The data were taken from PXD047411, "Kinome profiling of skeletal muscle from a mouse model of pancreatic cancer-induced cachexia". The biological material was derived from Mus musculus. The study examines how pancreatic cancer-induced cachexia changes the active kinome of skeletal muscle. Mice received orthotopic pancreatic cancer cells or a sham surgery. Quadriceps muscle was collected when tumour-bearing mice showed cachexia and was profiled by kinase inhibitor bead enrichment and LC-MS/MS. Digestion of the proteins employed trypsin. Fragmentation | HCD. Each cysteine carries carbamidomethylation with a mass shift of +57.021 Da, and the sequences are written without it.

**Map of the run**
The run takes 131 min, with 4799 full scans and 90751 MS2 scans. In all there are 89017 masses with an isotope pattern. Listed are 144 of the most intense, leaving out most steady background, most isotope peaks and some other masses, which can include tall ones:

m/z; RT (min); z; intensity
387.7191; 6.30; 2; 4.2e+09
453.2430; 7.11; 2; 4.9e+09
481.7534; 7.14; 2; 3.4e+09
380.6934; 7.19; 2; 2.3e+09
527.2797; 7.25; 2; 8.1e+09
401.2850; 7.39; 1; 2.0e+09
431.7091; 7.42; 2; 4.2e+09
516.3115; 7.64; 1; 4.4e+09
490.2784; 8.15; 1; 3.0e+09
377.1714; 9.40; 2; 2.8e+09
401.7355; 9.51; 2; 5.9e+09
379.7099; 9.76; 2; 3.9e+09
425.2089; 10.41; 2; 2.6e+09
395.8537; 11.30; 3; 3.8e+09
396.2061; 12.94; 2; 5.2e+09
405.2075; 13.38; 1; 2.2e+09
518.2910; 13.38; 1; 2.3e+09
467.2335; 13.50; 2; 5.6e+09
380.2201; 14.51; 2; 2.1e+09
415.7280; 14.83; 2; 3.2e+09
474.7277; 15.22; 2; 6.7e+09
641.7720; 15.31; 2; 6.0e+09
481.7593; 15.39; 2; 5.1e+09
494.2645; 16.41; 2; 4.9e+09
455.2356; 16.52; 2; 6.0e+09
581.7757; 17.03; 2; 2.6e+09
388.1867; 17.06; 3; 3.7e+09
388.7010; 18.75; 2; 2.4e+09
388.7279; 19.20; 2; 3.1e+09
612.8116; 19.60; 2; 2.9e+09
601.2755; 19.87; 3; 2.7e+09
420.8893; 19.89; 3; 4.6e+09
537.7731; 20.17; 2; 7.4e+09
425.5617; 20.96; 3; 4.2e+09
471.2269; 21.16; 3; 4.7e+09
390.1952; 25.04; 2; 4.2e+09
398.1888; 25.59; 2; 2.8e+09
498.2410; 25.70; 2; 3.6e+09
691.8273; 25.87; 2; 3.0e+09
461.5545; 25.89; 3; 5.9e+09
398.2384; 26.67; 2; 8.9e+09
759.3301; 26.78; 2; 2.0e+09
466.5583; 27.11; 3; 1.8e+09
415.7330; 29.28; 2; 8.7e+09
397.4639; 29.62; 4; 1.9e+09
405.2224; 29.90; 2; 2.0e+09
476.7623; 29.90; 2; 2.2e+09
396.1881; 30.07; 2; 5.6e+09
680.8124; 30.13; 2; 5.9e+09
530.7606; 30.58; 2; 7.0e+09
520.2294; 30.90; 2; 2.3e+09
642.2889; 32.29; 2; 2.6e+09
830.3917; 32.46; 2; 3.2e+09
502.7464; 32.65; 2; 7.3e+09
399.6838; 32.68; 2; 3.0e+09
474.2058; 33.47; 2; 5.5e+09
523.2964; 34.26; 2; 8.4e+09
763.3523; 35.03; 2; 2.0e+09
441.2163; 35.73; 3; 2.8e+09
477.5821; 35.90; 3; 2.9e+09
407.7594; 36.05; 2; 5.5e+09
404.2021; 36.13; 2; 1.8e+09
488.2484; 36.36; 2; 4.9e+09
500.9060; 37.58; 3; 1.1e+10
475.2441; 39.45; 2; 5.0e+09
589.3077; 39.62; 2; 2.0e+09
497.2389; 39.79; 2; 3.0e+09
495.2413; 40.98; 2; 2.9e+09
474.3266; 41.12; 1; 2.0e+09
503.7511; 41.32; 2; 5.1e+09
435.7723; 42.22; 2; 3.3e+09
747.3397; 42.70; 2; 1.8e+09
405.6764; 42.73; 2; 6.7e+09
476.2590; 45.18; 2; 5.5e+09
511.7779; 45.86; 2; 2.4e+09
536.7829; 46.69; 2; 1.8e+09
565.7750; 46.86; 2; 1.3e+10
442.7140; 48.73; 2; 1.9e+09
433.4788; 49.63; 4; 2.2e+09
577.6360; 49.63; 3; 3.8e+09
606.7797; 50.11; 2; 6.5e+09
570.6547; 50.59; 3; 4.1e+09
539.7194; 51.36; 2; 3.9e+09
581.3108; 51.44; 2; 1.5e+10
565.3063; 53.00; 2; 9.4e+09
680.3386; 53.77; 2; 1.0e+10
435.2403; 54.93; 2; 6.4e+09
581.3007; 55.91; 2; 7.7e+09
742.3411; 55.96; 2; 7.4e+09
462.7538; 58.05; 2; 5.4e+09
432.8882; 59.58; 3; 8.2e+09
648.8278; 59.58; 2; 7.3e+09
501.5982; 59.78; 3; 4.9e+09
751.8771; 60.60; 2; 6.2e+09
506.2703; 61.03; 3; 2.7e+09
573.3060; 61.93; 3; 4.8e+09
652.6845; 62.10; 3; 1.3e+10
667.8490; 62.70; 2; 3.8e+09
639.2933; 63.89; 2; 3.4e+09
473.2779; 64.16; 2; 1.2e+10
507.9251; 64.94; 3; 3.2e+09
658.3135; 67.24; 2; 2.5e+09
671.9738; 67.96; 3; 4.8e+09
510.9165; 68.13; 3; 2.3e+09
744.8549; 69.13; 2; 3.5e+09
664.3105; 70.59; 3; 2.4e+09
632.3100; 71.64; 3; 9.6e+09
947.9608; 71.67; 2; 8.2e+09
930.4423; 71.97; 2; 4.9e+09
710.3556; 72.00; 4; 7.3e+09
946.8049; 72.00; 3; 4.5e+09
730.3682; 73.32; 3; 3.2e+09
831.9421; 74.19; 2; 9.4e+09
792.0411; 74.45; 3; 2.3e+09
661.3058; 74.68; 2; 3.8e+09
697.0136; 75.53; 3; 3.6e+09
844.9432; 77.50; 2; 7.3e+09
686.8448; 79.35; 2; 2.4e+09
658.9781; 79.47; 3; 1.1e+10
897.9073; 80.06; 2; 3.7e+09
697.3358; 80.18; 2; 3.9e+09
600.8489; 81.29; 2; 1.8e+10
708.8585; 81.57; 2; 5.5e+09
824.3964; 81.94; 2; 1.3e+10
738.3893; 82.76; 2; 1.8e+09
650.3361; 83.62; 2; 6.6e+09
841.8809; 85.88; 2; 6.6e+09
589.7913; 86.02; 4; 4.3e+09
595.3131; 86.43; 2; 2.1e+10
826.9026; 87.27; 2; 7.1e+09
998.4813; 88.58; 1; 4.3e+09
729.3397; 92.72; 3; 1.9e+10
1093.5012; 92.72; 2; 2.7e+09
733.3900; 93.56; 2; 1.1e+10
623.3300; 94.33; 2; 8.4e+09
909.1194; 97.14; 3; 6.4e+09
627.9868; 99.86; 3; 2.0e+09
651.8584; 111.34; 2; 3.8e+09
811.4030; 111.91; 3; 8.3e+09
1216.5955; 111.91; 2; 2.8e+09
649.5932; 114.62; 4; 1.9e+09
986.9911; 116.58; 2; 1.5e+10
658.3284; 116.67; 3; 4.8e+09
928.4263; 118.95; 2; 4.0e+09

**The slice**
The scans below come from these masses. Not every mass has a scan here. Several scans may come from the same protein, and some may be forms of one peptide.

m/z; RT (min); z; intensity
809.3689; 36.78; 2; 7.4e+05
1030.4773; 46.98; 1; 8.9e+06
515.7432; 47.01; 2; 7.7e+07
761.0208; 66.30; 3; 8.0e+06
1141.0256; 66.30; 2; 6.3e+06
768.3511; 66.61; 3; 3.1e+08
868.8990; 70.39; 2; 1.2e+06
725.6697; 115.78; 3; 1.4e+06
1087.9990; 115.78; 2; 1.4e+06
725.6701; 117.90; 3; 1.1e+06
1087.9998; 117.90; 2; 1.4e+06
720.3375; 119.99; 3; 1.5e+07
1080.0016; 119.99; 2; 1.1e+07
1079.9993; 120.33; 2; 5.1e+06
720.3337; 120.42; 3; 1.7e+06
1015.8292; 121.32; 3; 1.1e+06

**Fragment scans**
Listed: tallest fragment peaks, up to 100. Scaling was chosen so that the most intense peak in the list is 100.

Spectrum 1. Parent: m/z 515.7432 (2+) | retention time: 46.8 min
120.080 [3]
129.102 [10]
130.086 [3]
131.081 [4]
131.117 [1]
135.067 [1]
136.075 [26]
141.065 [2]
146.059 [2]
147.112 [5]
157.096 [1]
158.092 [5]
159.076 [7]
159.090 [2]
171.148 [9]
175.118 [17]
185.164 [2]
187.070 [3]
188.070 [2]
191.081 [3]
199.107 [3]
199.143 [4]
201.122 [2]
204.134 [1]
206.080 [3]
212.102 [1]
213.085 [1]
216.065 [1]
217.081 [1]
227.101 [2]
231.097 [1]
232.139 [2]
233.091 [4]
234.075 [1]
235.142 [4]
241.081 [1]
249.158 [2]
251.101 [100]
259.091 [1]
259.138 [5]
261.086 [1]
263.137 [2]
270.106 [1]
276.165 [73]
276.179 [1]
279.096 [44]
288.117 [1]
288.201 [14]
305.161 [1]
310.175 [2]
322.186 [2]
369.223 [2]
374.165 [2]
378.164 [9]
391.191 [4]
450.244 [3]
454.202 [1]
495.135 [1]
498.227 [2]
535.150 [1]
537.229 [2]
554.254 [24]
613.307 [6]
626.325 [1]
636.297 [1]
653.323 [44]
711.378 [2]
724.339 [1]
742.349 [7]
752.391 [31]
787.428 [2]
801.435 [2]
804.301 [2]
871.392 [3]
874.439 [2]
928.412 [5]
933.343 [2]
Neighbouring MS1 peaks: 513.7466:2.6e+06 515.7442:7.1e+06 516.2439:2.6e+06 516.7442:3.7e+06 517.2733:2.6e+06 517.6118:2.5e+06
Putative peptide: DYVVYDTR
Reliability: firm
Protein: Titin (Ttn, A2ASS6)
Peak assignments: 136.075: Imm-Y, 158.092: y1-NH3, 171.148: internal VV-CO, 175.118: y1, 199.143: internal VV, 217.081: internal DT, 235.142: internal YV-CO, 251.101: a2, 259.138: y2-NH3, 261.086: b2-H2O, 263.137: internal YV, 276.165: y2, 279.096: b2, 374.165: y3-NH3, 378.164: b3, 391.191: y3, 537.229: y4-NH3, 554.254: y4, 636.297: y5-NH3, 653.323: y5, 752.391: y6

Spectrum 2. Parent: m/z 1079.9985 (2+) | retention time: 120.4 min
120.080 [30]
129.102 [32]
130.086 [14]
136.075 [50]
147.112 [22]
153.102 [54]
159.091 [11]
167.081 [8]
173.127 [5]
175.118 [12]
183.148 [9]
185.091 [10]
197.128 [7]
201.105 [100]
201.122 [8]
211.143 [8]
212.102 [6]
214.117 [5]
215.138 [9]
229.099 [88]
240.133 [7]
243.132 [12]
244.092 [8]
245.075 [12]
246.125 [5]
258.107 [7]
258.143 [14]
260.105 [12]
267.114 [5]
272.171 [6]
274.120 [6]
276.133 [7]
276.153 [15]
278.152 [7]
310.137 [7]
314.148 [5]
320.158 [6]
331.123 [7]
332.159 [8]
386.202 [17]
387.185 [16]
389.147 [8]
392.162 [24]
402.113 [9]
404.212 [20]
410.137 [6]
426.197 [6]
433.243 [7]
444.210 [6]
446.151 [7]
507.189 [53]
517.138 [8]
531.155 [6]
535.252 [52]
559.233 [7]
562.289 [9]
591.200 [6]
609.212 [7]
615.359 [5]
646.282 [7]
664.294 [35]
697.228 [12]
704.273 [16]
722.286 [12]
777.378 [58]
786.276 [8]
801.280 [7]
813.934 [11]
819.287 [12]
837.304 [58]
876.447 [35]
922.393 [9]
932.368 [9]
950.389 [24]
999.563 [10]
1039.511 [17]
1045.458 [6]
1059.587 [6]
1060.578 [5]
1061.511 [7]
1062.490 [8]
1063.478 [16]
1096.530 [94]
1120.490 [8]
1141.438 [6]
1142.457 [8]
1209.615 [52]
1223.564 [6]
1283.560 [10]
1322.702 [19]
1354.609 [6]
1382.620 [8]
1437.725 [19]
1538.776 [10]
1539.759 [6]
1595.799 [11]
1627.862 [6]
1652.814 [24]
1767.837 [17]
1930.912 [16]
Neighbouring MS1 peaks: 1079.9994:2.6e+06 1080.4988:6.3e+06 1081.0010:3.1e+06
Putative peptide: PMYDGGTDIIGYVLEMQEK
Reliability: firm
Protein: Titin (Ttn, A2ASS6)
Peak assignments: 129.102: y1-H2O, 130.086: y1-NH3, 136.075: Imm-Y, 147.112: y1, 201.105: a2, 215.138: internal LE-CO, 229.099: b2, 243.132: internal LE, 258.107: internal QE, 258.143: y2-H2O, 260.105: internal MQ, 276.153: y2, 320.158: internal GYV, 331.123: internal DGGT, 386.202: y3-H2O, 387.185: y3-NH3, 389.147: internal EMQ, 392.162: b3, 404.212: y3, 410.137: internal MYD, 433.243: internal IGYV, 507.189: b4, 535.252: y4, 646.282: y5-H2O, 664.294: y5, 704.273: b7-H2O, 722.286: b7, 777.378: y6, 819.287: b8-H2O, 837.304: b8, 876.447: y7, 922.393: a9, 950.389: b9, 1039.511: y8, 1045.458: b10-H2O, 1063.478: b10, 1096.530: y9, 1120.490: b11, 1209.615: y10, 1283.560: b12, 1322.702: y11, 1382.620: b13, 1437.725: y12, 1538.776: y13, 1595.799: y14, 1652.814: y15, 1767.837: y16, 1930.912: y17

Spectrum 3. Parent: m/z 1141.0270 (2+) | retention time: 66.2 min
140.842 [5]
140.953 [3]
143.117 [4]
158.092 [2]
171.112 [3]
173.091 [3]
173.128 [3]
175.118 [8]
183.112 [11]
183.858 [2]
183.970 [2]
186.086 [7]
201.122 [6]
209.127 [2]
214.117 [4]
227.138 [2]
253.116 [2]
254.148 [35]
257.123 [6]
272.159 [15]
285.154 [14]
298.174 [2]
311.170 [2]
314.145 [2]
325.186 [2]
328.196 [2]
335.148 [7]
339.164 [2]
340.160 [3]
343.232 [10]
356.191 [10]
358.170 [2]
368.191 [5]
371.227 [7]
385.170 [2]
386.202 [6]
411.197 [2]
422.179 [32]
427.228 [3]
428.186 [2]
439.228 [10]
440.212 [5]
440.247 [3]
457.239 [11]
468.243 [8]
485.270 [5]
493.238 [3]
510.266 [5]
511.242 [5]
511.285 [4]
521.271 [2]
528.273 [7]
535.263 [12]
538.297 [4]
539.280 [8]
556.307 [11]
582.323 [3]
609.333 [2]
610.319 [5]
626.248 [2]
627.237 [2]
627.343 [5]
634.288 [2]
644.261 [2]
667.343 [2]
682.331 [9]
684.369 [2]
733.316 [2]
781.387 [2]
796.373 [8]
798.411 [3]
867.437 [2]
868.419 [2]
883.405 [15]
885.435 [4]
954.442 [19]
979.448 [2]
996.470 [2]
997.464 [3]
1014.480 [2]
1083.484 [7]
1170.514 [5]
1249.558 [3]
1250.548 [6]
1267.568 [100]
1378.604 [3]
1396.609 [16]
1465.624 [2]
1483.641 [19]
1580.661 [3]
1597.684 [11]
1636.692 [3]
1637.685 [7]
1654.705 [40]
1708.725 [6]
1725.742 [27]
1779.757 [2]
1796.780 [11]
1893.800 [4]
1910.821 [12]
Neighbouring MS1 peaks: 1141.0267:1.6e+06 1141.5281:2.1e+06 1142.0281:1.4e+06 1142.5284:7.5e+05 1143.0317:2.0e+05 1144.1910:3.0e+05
Putative peptide: VTAVNAAGNSEPSEASNFISCR
Reliability: firm
Protein: Titin (Ttn, A2ASS6)
Peak assignments: 143.117: internal AV-CO, 158.092: y1-NH3, 171.112: internal AV, 173.091: internal TA, 173.128: a2, 175.118: y1, 183.112: b2-H2O, 186.086: internal NA, 201.122: b2, 214.117: internal VN, 254.148: b3-H2O, 257.123: internal NAA, 272.159: b3, 285.154: internal AVN, 314.145: internal NAAG, 335.148: y2, 343.232: a4, 356.191: internal AVNA, 371.227: b4, 385.170: internal PSEA, 386.202: internal TAVN, 422.179: y3, 468.243: b5-NH3, 485.270: b5, 535.263: y4, 538.297: b6-H2O, 539.280: b6-NH3, 556.307: b6, 609.333: b7-H2O, 610.319: b7-NH3, 627.343: b7, 634.288: y11^2, 667.343: b8-NH3, 682.331: y5, 684.369: b8, 733.316: y13-H2O^2, 781.387: b9-NH3, 796.373: y6, 798.411: b9, 868.419: b10-NH3, 883.405: y7, 885.435: b10, 954.442: y8, 996.470: b11-H2O, 1014.480: b11, 1083.484: y9, 1170.514: y10, 1249.558: y11-H2O, 1250.548: y11-NH3, 1267.568: y11, 1378.604: y12-H2O, 1396.609: y12, 1465.624: y13-H2O, 1483.641: y13, 1580.661: y14-NH3, 1597.684: y14, 1636.692: y15-H2O, 1637.685: y15-NH3, 1654.705: y15, 1708.725: y16-NH3, 1725.742: y16, 1779.757: y17-NH3, 1796.780: y17, 1893.800: y18-NH3, 1910.821: y18

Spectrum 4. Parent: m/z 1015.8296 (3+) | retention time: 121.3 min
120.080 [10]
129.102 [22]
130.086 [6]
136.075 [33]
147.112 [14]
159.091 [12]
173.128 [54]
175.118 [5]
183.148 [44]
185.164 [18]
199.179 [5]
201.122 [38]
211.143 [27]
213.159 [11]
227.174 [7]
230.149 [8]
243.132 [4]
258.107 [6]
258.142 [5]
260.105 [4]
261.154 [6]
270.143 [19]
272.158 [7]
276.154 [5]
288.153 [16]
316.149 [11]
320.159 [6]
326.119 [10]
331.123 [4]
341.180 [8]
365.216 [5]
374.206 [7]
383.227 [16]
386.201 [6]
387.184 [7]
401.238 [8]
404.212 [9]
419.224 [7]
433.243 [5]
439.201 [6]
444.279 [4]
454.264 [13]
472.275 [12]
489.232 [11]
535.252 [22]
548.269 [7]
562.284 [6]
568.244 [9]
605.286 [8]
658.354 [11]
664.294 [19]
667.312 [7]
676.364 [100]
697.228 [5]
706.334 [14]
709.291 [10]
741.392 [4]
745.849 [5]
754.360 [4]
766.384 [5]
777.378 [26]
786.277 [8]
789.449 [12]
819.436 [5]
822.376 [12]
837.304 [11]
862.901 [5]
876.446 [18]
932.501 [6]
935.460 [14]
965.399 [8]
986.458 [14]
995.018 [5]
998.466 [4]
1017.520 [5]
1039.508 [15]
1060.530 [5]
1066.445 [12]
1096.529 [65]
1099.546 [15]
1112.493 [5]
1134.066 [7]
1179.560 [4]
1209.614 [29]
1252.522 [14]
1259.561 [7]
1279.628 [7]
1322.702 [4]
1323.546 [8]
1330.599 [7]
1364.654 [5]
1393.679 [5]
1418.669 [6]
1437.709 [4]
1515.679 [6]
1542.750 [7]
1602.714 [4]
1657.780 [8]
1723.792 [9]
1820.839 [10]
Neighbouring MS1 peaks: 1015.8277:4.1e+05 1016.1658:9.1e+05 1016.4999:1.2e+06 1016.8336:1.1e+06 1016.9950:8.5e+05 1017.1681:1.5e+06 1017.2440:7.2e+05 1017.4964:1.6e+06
Compared with scan 2, the neutral mass is about 886.48 Da heavier. Recurring here: that scan's y4, y5, y6, y7, y8, y9, y10 and y11. Moved by the same mass: that scan's b4 to 1393.679 (b12 here), b8 to 1723.792 (b16 here).
Putative peptide: SISLAWTKPMYDGGTDIIGYVLEMQEK
Reliability: firm
Protein: Titin (Ttn, A2ASS6)
Peak assignments: 129.102: y1-H2O, 130.086: y1-NH3, 136.075: Imm-Y, 147.112: y1, 159.091: Imm-W, 173.128: a2, 185.164: internal VL-CO, 199.179: internal II-CO, 201.122: b2, 213.159: internal VL, 227.174: internal II, 230.149: internal TK, 243.132: internal LE, 258.107: internal QE, 258.142: y2-H2O, 260.105: internal MQ, 270.143: b3-H2O, 272.158: internal SLA, 276.154: y2, 288.153: b3, 320.159: internal GYV, 331.123: internal DGGT, 383.227: b4-H2O, 386.201: y3-H2O, 387.184: y3-NH3, 401.238: b4, 404.212: y3, 433.243: internal IGYV, 444.279: a5, 454.264: b5-H2O, 472.275: b5, 535.252: y4, 658.354: b6, 664.294: y5, 741.392: b7-H2O, 745.849: b14-NH3^2, 754.360: b14^2, 777.378: y6, 876.446: y7, 1039.508: y8, 1096.529: y9, 1209.614: y10, 1322.702: y11, 1393.679: b12, 1723.792: b16

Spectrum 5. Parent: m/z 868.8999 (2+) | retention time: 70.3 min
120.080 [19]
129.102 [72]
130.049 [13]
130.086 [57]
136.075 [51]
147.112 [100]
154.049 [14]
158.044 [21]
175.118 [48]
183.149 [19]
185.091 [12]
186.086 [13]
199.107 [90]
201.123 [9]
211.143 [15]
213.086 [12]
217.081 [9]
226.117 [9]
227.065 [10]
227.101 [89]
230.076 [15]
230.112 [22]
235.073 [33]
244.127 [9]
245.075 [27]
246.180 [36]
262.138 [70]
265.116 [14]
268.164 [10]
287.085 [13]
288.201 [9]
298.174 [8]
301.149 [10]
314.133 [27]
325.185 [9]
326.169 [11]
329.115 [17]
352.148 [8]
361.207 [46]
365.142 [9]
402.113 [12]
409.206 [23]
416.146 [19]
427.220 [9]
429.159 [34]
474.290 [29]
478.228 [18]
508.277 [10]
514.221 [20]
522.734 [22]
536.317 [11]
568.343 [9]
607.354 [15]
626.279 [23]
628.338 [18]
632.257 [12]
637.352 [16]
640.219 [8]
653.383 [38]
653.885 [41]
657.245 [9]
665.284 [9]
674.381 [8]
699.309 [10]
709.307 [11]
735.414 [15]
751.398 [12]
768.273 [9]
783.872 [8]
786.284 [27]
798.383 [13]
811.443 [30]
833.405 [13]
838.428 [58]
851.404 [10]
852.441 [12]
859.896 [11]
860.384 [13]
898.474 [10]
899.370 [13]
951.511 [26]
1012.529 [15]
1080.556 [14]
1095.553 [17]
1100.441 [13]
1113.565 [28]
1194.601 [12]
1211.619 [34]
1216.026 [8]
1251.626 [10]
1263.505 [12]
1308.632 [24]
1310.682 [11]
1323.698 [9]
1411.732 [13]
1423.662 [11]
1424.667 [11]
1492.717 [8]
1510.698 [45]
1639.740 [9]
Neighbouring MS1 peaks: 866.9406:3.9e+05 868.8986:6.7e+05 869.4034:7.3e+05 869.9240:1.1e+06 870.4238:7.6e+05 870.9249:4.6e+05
Putative peptide: PESDGGNEISNYLVDK
Reliability: firm
Protein: Titin (Ttn, A2ASS6)
Peak assignments: 129.102: y1-H2O, 130.086: y1-NH3, 136.075: Imm-Y, 147.112: y1, 199.107: a2, 201.123: internal IS, 217.081: internal ES, 227.101: b2, 230.076: internal DGG, 244.127: y2-H2O, 262.138: y2, 314.133: b3, 361.207: y3, 365.142: internal SNY, 429.159: b4, 474.290: y4, 478.228: internal ISNY, 637.352: y5, 640.219: b7-NH3, 657.245: b7, 751.398: y6, 768.273: b8-H2O, 786.284: b8, 838.428: y7, 859.896: p-H2O^2, 860.384: p-NH3^2, 899.370: b9, 951.511: y8, 1080.556: y9, 1100.441: b11, 1194.601: y10, 1251.626: y11, 1263.505: b12, 1308.632: y12, 1423.662: y13, 1424.667: y13 13C, 1510.698: y14, 1639.740: y15

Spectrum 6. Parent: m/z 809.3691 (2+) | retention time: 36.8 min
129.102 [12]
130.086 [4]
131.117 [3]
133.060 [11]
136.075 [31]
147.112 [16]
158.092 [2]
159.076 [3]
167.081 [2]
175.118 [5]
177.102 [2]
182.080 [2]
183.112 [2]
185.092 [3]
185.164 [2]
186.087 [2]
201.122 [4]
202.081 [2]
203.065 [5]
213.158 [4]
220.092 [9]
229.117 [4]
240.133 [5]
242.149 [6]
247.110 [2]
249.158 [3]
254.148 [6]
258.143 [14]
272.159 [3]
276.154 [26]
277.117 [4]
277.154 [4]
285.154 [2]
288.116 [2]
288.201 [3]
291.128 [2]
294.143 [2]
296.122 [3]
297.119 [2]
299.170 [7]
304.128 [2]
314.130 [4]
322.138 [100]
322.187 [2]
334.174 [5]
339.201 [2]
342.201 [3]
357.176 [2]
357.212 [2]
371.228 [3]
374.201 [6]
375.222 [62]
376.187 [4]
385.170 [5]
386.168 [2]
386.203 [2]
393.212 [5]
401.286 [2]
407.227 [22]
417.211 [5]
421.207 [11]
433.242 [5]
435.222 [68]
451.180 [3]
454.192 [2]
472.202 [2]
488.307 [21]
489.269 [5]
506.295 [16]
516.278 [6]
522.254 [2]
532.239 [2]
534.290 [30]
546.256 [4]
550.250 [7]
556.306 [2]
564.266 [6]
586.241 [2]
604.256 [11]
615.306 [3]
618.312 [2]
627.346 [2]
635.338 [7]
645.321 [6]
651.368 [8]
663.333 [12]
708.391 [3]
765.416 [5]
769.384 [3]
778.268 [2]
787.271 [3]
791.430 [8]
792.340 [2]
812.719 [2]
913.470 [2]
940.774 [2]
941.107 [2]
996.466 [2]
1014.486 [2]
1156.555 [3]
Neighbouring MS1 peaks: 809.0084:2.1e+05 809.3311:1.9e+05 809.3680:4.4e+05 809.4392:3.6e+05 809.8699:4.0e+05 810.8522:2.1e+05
Compared with scan 3, this peptide measures about 663.32 Da lighter. Shared peaks include that scan's b2, b3, b4, b6, b7 and b11. Moved by the same mass: that scan's y6 to 133.060 (y1 here), y7 to 220.092 (y2 here), y8 to 291.128 (y3 here), y11 to 604.256 (y6 here).
Putative peptide: VTAVNAAGNSEPSEASN
Reliability: good
Protein: Titin (Ttn, A2ASS6)
Peak assignments: 133.060: y1, 183.112: b2-H2O, 201.122: b2, 202.081: y2-H2O, 203.065: y2-NH3, 220.092: y2, 254.148: b3-H2O, 272.159: b3, 291.128: y3, 371.228: b4, 556.306: b6, 586.241: y6-H2O, 604.256: y6, 627.346: b7, 996.466: b11-H2O, 1014.486: b11

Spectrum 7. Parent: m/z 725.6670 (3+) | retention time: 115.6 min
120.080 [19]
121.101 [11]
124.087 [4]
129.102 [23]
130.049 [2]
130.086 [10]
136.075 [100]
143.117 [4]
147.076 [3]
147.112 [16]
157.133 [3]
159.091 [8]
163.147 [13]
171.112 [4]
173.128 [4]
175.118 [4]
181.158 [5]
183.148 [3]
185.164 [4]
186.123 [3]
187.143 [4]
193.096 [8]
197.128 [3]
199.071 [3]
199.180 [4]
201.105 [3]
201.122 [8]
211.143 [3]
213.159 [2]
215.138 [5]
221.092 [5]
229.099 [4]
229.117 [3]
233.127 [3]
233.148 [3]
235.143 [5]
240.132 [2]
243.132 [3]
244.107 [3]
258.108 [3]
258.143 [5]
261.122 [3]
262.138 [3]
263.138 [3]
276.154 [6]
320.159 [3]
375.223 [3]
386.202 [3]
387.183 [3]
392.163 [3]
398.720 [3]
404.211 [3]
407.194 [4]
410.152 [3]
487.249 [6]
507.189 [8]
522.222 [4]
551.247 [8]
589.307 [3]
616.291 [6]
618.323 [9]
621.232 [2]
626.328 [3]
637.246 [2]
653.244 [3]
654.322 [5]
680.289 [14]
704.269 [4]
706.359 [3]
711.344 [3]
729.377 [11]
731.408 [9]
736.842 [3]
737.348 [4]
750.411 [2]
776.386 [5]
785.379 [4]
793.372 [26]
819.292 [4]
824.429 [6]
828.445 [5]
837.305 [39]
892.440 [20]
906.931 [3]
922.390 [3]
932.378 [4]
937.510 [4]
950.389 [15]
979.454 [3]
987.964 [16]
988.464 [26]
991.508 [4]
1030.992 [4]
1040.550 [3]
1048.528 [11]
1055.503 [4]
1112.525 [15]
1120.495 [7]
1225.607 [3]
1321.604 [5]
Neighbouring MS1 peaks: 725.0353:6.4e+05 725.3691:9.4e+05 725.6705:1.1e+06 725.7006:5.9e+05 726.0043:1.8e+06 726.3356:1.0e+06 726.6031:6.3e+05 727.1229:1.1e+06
Against scan 2, this peptide measures about 16.00 Da heavier. The peaks in common include that scan's b3, b4, b8, b9, b11, y1, y2 and y3. Shifted by that mass: scan 2's y4 to 551.247, y5 to 680.289, y6 to 793.372, y7 to 892.440, y8 to 1055.503.
Putative peptide: PMYDGGTDIIGYVLEM(+15.99)QEK
Reliability: firm
Protein: Titin (Ttn, A2ASS6)
Peak assignments: 129.102: y1-H2O, 130.086: y1-NH3, 136.075: Imm-Y, 143.117: internal IG-CO, 147.112: y1, 171.112: internal IG, 185.164: internal VL-CO, 193.096: internal GY-CO, 201.105: a2, 201.122: internal DI-CO, 213.159: internal VL, 215.138: internal LE-CO, 221.092: internal GY, 229.099: b2, 229.117: internal DI, 235.143: internal YV-CO, 243.132: internal LE, 258.108: internal QE, 258.143: y2-H2O, 263.138: internal YV, 276.154: y2, 320.159: internal GYV, 386.202: y3-H2O, 387.183: y3-NH3, 392.163: b3, 404.211: y3, 487.249: y4-CH4SO, 507.189: b4, 551.247: y4, 616.291: y5-CH4SO, 621.232: b6, 680.289: y5, 704.269: b7-H2O, 729.377: y6-CH4SO, 793.372: y6, 819.292: b8-H2O, 828.445: y7-CH4SO, 837.305: b8, 892.440: y7, 922.390: a9, 932.378: b9-H2O, 950.389: b9, 991.508: y8-CH4SO, 1048.528: y9-CH4SO, 1055.503: y8, 1112.525: y9, 1120.495: b11, 1225.607: y10

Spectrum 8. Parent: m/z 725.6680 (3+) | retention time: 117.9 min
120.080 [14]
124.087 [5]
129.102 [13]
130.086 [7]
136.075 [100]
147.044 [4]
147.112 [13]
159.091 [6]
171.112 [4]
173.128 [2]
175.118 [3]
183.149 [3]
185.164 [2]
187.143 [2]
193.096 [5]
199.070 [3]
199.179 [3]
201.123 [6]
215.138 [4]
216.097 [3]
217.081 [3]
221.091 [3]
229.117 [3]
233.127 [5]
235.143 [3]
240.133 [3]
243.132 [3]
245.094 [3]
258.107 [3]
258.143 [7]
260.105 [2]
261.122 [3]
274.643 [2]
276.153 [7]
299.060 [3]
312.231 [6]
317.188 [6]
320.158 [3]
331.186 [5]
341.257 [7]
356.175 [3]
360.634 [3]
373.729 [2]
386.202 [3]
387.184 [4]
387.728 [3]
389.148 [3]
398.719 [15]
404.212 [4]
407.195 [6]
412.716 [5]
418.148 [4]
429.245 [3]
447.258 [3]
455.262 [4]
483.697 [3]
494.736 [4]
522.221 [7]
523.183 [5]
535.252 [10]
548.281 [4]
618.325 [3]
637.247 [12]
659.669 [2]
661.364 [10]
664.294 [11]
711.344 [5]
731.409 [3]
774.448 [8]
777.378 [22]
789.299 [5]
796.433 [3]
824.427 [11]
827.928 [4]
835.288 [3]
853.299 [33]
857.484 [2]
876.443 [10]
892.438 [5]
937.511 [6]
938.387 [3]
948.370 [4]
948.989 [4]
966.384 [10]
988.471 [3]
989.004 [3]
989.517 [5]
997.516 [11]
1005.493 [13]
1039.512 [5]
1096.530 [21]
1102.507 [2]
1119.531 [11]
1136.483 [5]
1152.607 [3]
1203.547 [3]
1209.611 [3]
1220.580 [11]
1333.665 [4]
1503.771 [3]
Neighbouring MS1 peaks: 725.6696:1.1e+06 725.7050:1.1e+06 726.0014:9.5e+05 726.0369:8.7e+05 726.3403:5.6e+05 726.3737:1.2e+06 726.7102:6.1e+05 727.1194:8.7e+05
Same precursor as scan 7, but 2 min later. A modification may sit on another residue here, which would move the fragments between the two sites. Shared peaks include scan 7's y1, y2 and y3.
Putative peptide: PM(+15.99)YDGGTDIIGYVLEMQEK
Reliability: fair
Alternative assignments: P(+15.99)MYDGGTDIIGYVLEMQEK, speculative
Protein: Titin (Ttn, A2ASS6)
Peak assignments, assuming the first: 129.102: y1-H2O, 130.086: y1-NH3, 136.075: Imm-Y, 147.112: y1, 171.112: internal IG, 193.096: internal GY-CO, 199.070: internal TD-H2O, 201.123: internal DI-CO, 215.138: internal LE-CO, 216.097: internal GGT, 217.081: internal TD, 221.091: internal GY, 229.117: internal DI, 243.132: internal LE, 245.094: b2, 258.107: internal QE, 258.143: y2-H2O, 260.105: internal MQ, 276.153: y2, 320.158: internal GYV, 386.202: y3-H2O, 387.184: y3-NH3, 389.148: internal EMQ, 404.212: y3, 447.258: internal IIGY, 523.183: b4, 535.252: y4, 664.294: y5, 777.378: y6, 789.299: b8-CH4SO, 835.288: b8-H2O, 853.299: b8, 876.443: y7, 938.387: a9, 948.370: b9-H2O, 966.384: b9, 1039.512: y8, 1096.530: y9, 1136.483: b11, 1209.611: y10

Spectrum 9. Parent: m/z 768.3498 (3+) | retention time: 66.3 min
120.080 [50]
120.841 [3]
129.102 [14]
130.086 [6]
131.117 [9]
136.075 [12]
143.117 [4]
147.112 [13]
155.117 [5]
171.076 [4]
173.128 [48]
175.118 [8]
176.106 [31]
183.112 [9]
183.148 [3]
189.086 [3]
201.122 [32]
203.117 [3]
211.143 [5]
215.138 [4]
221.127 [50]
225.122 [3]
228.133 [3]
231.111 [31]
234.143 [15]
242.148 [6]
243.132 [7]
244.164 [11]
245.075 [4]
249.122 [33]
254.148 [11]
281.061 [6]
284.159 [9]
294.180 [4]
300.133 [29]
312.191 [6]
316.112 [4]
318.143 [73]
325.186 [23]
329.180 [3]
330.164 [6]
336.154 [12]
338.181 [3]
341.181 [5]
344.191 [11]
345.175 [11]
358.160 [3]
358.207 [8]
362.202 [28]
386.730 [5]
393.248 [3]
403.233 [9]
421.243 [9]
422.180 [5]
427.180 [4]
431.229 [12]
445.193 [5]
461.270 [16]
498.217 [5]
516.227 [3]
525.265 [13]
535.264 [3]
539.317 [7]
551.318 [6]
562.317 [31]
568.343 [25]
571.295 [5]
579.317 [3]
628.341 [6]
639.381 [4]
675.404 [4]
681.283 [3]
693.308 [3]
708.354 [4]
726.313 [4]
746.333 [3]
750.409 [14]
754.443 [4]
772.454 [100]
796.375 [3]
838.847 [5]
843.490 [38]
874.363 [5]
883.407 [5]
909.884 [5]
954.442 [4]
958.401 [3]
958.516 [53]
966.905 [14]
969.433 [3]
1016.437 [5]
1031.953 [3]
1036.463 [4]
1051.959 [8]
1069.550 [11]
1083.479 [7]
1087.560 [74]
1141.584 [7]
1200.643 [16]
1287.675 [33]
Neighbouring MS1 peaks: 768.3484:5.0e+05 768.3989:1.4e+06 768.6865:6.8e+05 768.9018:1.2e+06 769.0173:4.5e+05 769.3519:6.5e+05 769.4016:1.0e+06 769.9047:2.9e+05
Compared with scan 3, this peptide measures about 21.99 Da heavier. The peaks in common include that scan's b2, y1, y3, y4, y6, y7, y8 and y9. Moved by the same mass: that scan's b11 to 1036.463.
Putative peptide: VTAVNAAGNSEPSEASNFISCR with a sodium ion in place of a proton (+21.982 Da); the site is not settled
Reliability: fair
Protein: Titin (Ttn, A2ASS6), if the peptide is right
Peak assignments: 120.080: Imm-F, 173.128: a2, 175.118: y1, 183.112: b2-H2O, 201.122: b2, 244.164: a3, 254.148: b3-H2O, 422.180: y3, 535.264: y4, 796.375: y6, 838.847: y15^2, 874.363: y16^2, 883.407: y7, 909.884: y17^2, 954.442: y8, 958.401: y18-NH3^2, 966.905: y18^2, 1016.437: y19^2, 1036.463: b11, 1051.959: y20^2, 1083.479: y9

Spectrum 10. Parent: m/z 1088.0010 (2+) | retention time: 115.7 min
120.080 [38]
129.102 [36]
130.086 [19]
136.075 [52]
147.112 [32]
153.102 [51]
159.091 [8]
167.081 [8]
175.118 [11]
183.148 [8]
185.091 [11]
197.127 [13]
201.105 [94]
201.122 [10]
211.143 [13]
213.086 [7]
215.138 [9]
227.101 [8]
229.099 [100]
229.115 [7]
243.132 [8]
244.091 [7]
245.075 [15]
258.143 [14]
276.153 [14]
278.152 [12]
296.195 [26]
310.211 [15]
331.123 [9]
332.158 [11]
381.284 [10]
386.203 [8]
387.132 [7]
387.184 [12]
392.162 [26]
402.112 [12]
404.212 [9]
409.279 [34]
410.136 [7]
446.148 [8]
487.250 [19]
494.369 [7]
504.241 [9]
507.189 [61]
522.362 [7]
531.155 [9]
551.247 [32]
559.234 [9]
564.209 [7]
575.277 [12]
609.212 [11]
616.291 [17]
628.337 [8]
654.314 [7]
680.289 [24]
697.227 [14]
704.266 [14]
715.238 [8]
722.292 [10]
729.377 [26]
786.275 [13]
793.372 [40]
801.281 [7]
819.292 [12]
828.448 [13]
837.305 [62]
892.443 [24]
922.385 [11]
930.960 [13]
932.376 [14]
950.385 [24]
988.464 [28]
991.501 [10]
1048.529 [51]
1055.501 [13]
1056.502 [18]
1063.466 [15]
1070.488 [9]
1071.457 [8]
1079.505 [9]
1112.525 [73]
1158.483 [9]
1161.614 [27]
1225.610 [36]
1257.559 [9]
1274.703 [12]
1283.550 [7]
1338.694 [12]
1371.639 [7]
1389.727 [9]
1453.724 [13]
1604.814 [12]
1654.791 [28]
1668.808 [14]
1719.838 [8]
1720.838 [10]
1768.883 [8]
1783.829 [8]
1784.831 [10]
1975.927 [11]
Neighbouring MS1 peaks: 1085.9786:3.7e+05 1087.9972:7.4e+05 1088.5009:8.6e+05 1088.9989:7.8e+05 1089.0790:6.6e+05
The same neutral mass as scan 7, in a different charge state and at about the same time. Shared peaks include scan 7's y3, y4, y5, y6, y7, y8, y9 and y10.
Putative peptide: PMYDGGTDIIGYVLEM(+15.99)QEK
Reliability: firm
Protein: Titin (Ttn, A2ASS6)
Peak assignments: 129.102: y1-H2O, 130.086: y1-NH3, 136.075: Imm-Y, 147.112: y1, 201.105: a2, 201.122: internal DI-CO, 215.138: internal LE-CO, 229.099: b2, 229.115: internal DI, 243.132: internal LE, 258.143: y2-H2O, 276.153: y2, 331.123: internal DGGT, 386.203: y3-H2O, 387.184: y3-NH3, 392.162: b3, 404.212: y3, 410.136: internal MYD, 487.250: y4-CH4SO, 507.189: b4, 551.247: y4, 564.209: b5, 616.291: y5-CH4SO, 680.289: y5, 704.266: b7-H2O, 729.377: y6-CH4SO, 793.372: y6, 819.292: b8-H2O, 837.305: b8, 892.443: y7, 932.376: b9-H2O, 950.385: b9, 991.501: y8-CH4SO, 1048.529: y9-CH4SO, 1055.501: y8, 1063.466: b10, 1112.525: y9, 1161.614: y10-CH4SO, 1225.610: y10, 1283.550: b12, 1338.694: y11, 1389.727: y12-CH4SO, 1453.724: y12, 1604.814: y15-CH4SO, 1668.808: y15, 1719.838: y16-CH4SO, 1720.838: y16-CH4SO 13C, 1783.829: y16, 1784.831: y16 13C

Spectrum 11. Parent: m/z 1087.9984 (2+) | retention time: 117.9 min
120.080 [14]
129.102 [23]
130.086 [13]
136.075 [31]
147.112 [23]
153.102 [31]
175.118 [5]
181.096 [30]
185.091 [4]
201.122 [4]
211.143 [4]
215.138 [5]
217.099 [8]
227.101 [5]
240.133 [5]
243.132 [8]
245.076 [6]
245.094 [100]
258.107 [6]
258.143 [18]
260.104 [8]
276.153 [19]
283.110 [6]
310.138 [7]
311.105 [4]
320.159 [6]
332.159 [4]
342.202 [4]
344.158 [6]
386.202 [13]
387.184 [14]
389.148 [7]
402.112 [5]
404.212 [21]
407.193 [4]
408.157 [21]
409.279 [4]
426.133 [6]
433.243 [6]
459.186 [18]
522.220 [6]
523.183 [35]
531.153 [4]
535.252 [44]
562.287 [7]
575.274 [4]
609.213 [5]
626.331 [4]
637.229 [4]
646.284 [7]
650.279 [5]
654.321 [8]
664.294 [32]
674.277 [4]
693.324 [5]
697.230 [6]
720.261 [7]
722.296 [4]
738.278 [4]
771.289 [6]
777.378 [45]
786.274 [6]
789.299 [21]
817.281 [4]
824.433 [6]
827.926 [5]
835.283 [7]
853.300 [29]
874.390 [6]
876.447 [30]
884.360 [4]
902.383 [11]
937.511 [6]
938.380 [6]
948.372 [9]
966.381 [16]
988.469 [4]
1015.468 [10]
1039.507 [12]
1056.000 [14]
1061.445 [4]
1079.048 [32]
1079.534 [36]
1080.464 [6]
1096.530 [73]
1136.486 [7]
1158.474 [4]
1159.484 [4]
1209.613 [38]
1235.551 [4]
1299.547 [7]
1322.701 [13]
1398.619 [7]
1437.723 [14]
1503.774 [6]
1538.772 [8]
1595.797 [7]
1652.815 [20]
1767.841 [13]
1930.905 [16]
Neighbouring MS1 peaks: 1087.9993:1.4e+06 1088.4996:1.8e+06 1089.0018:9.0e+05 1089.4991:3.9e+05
The same neutral mass as scan 7, at another charge, but 2 min later. A modification may sit on another residue here, which would move the fragments between the two sites. Recurring here: that scan's y1, y2 and y3.
Putative peptide: PM(+15.99)YDGGTDIIGYVLEMQEK
Reliability: fair
Alternative assignments: P(+15.99)MYDGGTDIIGYVLEMQEK, speculative
Protein: Titin (Ttn, A2ASS6)
Peak assignments, assuming the first: 129.102: y1-H2O, 130.086: y1-NH3, 136.075: Imm-Y, 147.112: y1, 181.096: b2-CH4SO, 215.138: internal LE-CO, 217.099: a2, 243.132: internal LE, 245.094: b2, 258.107: internal QE, 258.143: y2-H2O, 260.104: internal MQ, 276.153: y2, 283.110: internal M(+15.99)Y-CO, 311.105: internal M(+15.99)Y, 320.159: internal GYV, 342.202: internal DII, 344.158: b3-CH4SO, 386.202: y3-H2O, 387.184: y3-NH3, 389.148: internal EMQ, 404.212: y3, 408.157: b3, 426.133: internal M(+15.99)YD, 433.243: internal IGYV, 459.186: b4-CH4SO, 523.183: b4, 535.252: y4, 637.229: b6, 646.284: y5-H2O, 664.294: y5, 674.277: b7-CH4SO, 720.261: b7-H2O, 738.278: b7, 777.378: y6, 789.299: b8-CH4SO, 835.283: b8-H2O, 853.300: b8, 876.447: y7, 902.383: b9-CH4SO, 948.372: b9-H2O, 966.381: b9, 1015.468: b10-CH4SO, 1039.507: y8, 1056.000: p-CH4SO^2, 1096.530: y9, 1136.486: b11, 1209.613: y10, 1235.551: b12-CH4SO, 1299.547: b12, 1322.701: y11, 1398.619: b13, 1437.723: y12, 1538.772: y13, 1595.797: y14, 1652.815: y15, 1767.841: y16, 1930.905: y17

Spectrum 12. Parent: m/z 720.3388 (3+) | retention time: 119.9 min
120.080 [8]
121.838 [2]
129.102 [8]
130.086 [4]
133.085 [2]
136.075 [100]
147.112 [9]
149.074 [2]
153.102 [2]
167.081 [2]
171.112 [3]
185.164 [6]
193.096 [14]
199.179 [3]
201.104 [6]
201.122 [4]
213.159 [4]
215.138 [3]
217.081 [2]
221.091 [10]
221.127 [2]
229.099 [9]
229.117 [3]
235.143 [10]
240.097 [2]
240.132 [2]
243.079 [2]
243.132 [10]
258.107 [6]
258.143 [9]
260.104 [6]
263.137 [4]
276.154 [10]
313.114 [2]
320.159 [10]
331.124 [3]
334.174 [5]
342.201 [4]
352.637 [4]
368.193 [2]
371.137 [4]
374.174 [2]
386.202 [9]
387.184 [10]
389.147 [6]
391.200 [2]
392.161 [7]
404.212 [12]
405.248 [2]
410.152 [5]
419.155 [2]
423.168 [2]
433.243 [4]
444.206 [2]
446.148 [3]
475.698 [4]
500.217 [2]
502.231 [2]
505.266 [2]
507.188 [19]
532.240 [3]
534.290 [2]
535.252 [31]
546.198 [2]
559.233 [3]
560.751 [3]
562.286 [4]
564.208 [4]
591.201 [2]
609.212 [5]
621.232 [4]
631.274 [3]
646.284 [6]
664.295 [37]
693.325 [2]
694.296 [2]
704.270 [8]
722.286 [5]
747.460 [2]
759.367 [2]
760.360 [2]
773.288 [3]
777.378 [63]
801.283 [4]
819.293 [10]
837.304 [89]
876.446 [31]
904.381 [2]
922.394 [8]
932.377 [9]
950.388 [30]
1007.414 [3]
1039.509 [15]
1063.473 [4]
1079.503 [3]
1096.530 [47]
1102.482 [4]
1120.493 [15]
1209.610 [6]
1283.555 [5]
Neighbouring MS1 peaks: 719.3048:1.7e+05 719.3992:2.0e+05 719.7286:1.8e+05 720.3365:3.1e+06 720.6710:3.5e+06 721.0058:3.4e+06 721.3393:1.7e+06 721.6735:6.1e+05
The same neutral mass as scan 2, in a different charge state. Shared peaks include that scan's y3, y4, y5, y6, y7, y8, y9 and y10.
Putative peptide: PMYDGGTDIIGYVLEMQEK
Reliability: firm
Protein: Titin (Ttn, A2ASS6)
Peak assignments: 129.102: y1-H2O, 130.086: y1-NH3, 136.075: Imm-Y, 147.112: y1, 171.112: internal IG, 185.164: internal VL-CO, 193.096: internal GY-CO, 201.104: a2, 201.122: internal DI-CO, 213.159: internal VL, 215.138: internal LE-CO, 217.081: internal TD, 221.091: internal GY, 229.099: b2, 229.117: internal DI, 235.143: internal YV-CO, 240.097: internal QE-H2O, 243.132: internal LE, 258.107: internal QE, 258.143: y2-H2O, 260.104: internal MQ, 263.137: internal YV, 276.154: y2, 320.159: internal GYV, 331.124: internal DGGT, 334.174: internal IGY, 342.201: internal DII, 371.137: internal EMQ-H2O, 374.174: internal LEM, 386.202: y3-H2O, 387.184: y3-NH3, 389.147: internal EMQ, 392.161: b3, 404.212: y3, 433.243: internal IGYV, 502.231: internal LEMQ, 505.266: internal YVLE, 507.188: b4, 535.252: y4, 546.198: b5-H2O, 564.208: b5, 621.232: b6, 646.284: y5-H2O, 664.295: y5, 704.270: b7-H2O, 759.367: y6-H2O, 777.378: y6, 819.293: b8-H2O, 837.304: b8, 876.446: y7, 922.394: a9, 932.377: b9-H2O, 950.388: b9, 1039.509: y8, 1063.473: b10, 1079.503: y9-NH3, 1096.530: y9, 1102.482: b11-H2O, 1120.493: b11, 1209.610: y10, 1283.555: b12

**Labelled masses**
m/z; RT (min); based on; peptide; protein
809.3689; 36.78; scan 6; VTAVNAAGNSEPSEASN; Ttn
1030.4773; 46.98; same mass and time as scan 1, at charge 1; DYVVYDTR; Ttn
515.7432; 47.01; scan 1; DYVVYDTR; Ttn
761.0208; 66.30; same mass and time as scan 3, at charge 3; VTAVNAAGNSEPSEASNFISCR; Ttn
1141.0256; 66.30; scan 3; VTAVNAAGNSEPSEASNFISCR; Ttn
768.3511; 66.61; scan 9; VTAVNAAGNSEPSEASNFISCR + a sodium ion in place of a proton (+21.982 Da) (site open) (uncertain); Ttn, if the peptide is right
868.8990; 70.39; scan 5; PESDGGNEISNYLVDK; Ttn
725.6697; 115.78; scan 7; PMYDGGTDIIGYVLEM(+15.99)QEK; Ttn
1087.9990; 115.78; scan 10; PMYDGGTDIIGYVLEM(+15.99)QEK; Ttn
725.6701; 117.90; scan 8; PM(+15.99)YDGGTDIIGYVLEMQEK (site uncertain); Ttn
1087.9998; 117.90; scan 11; PM(+15.99)YDGGTDIIGYVLEMQEK (site uncertain); Ttn
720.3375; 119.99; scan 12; PMYDGGTDIIGYVLEMQEK; Ttn
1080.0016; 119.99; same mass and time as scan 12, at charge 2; PMYDGGTDIIGYVLEMQEK; Ttn
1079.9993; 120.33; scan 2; PMYDGGTDIIGYVLEMQEK; Ttn
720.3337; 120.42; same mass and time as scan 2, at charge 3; PMYDGGTDIIGYVLEMQEK; Ttn
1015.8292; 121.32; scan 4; SISLAWTKPMYDGGTDIIGYVLEMQEK; Ttn

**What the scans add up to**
- Scans 1, 2, 3, 4, 5, 6, 7, 8, 10, 11 and 12: 6 peptides of Titin (Ttn, A2ASS6). These scans cover residues 31052-31067, 31081-31088, 31104-31125 and 31146-31172 of its 35213 residues. Scan 9 may belong here too.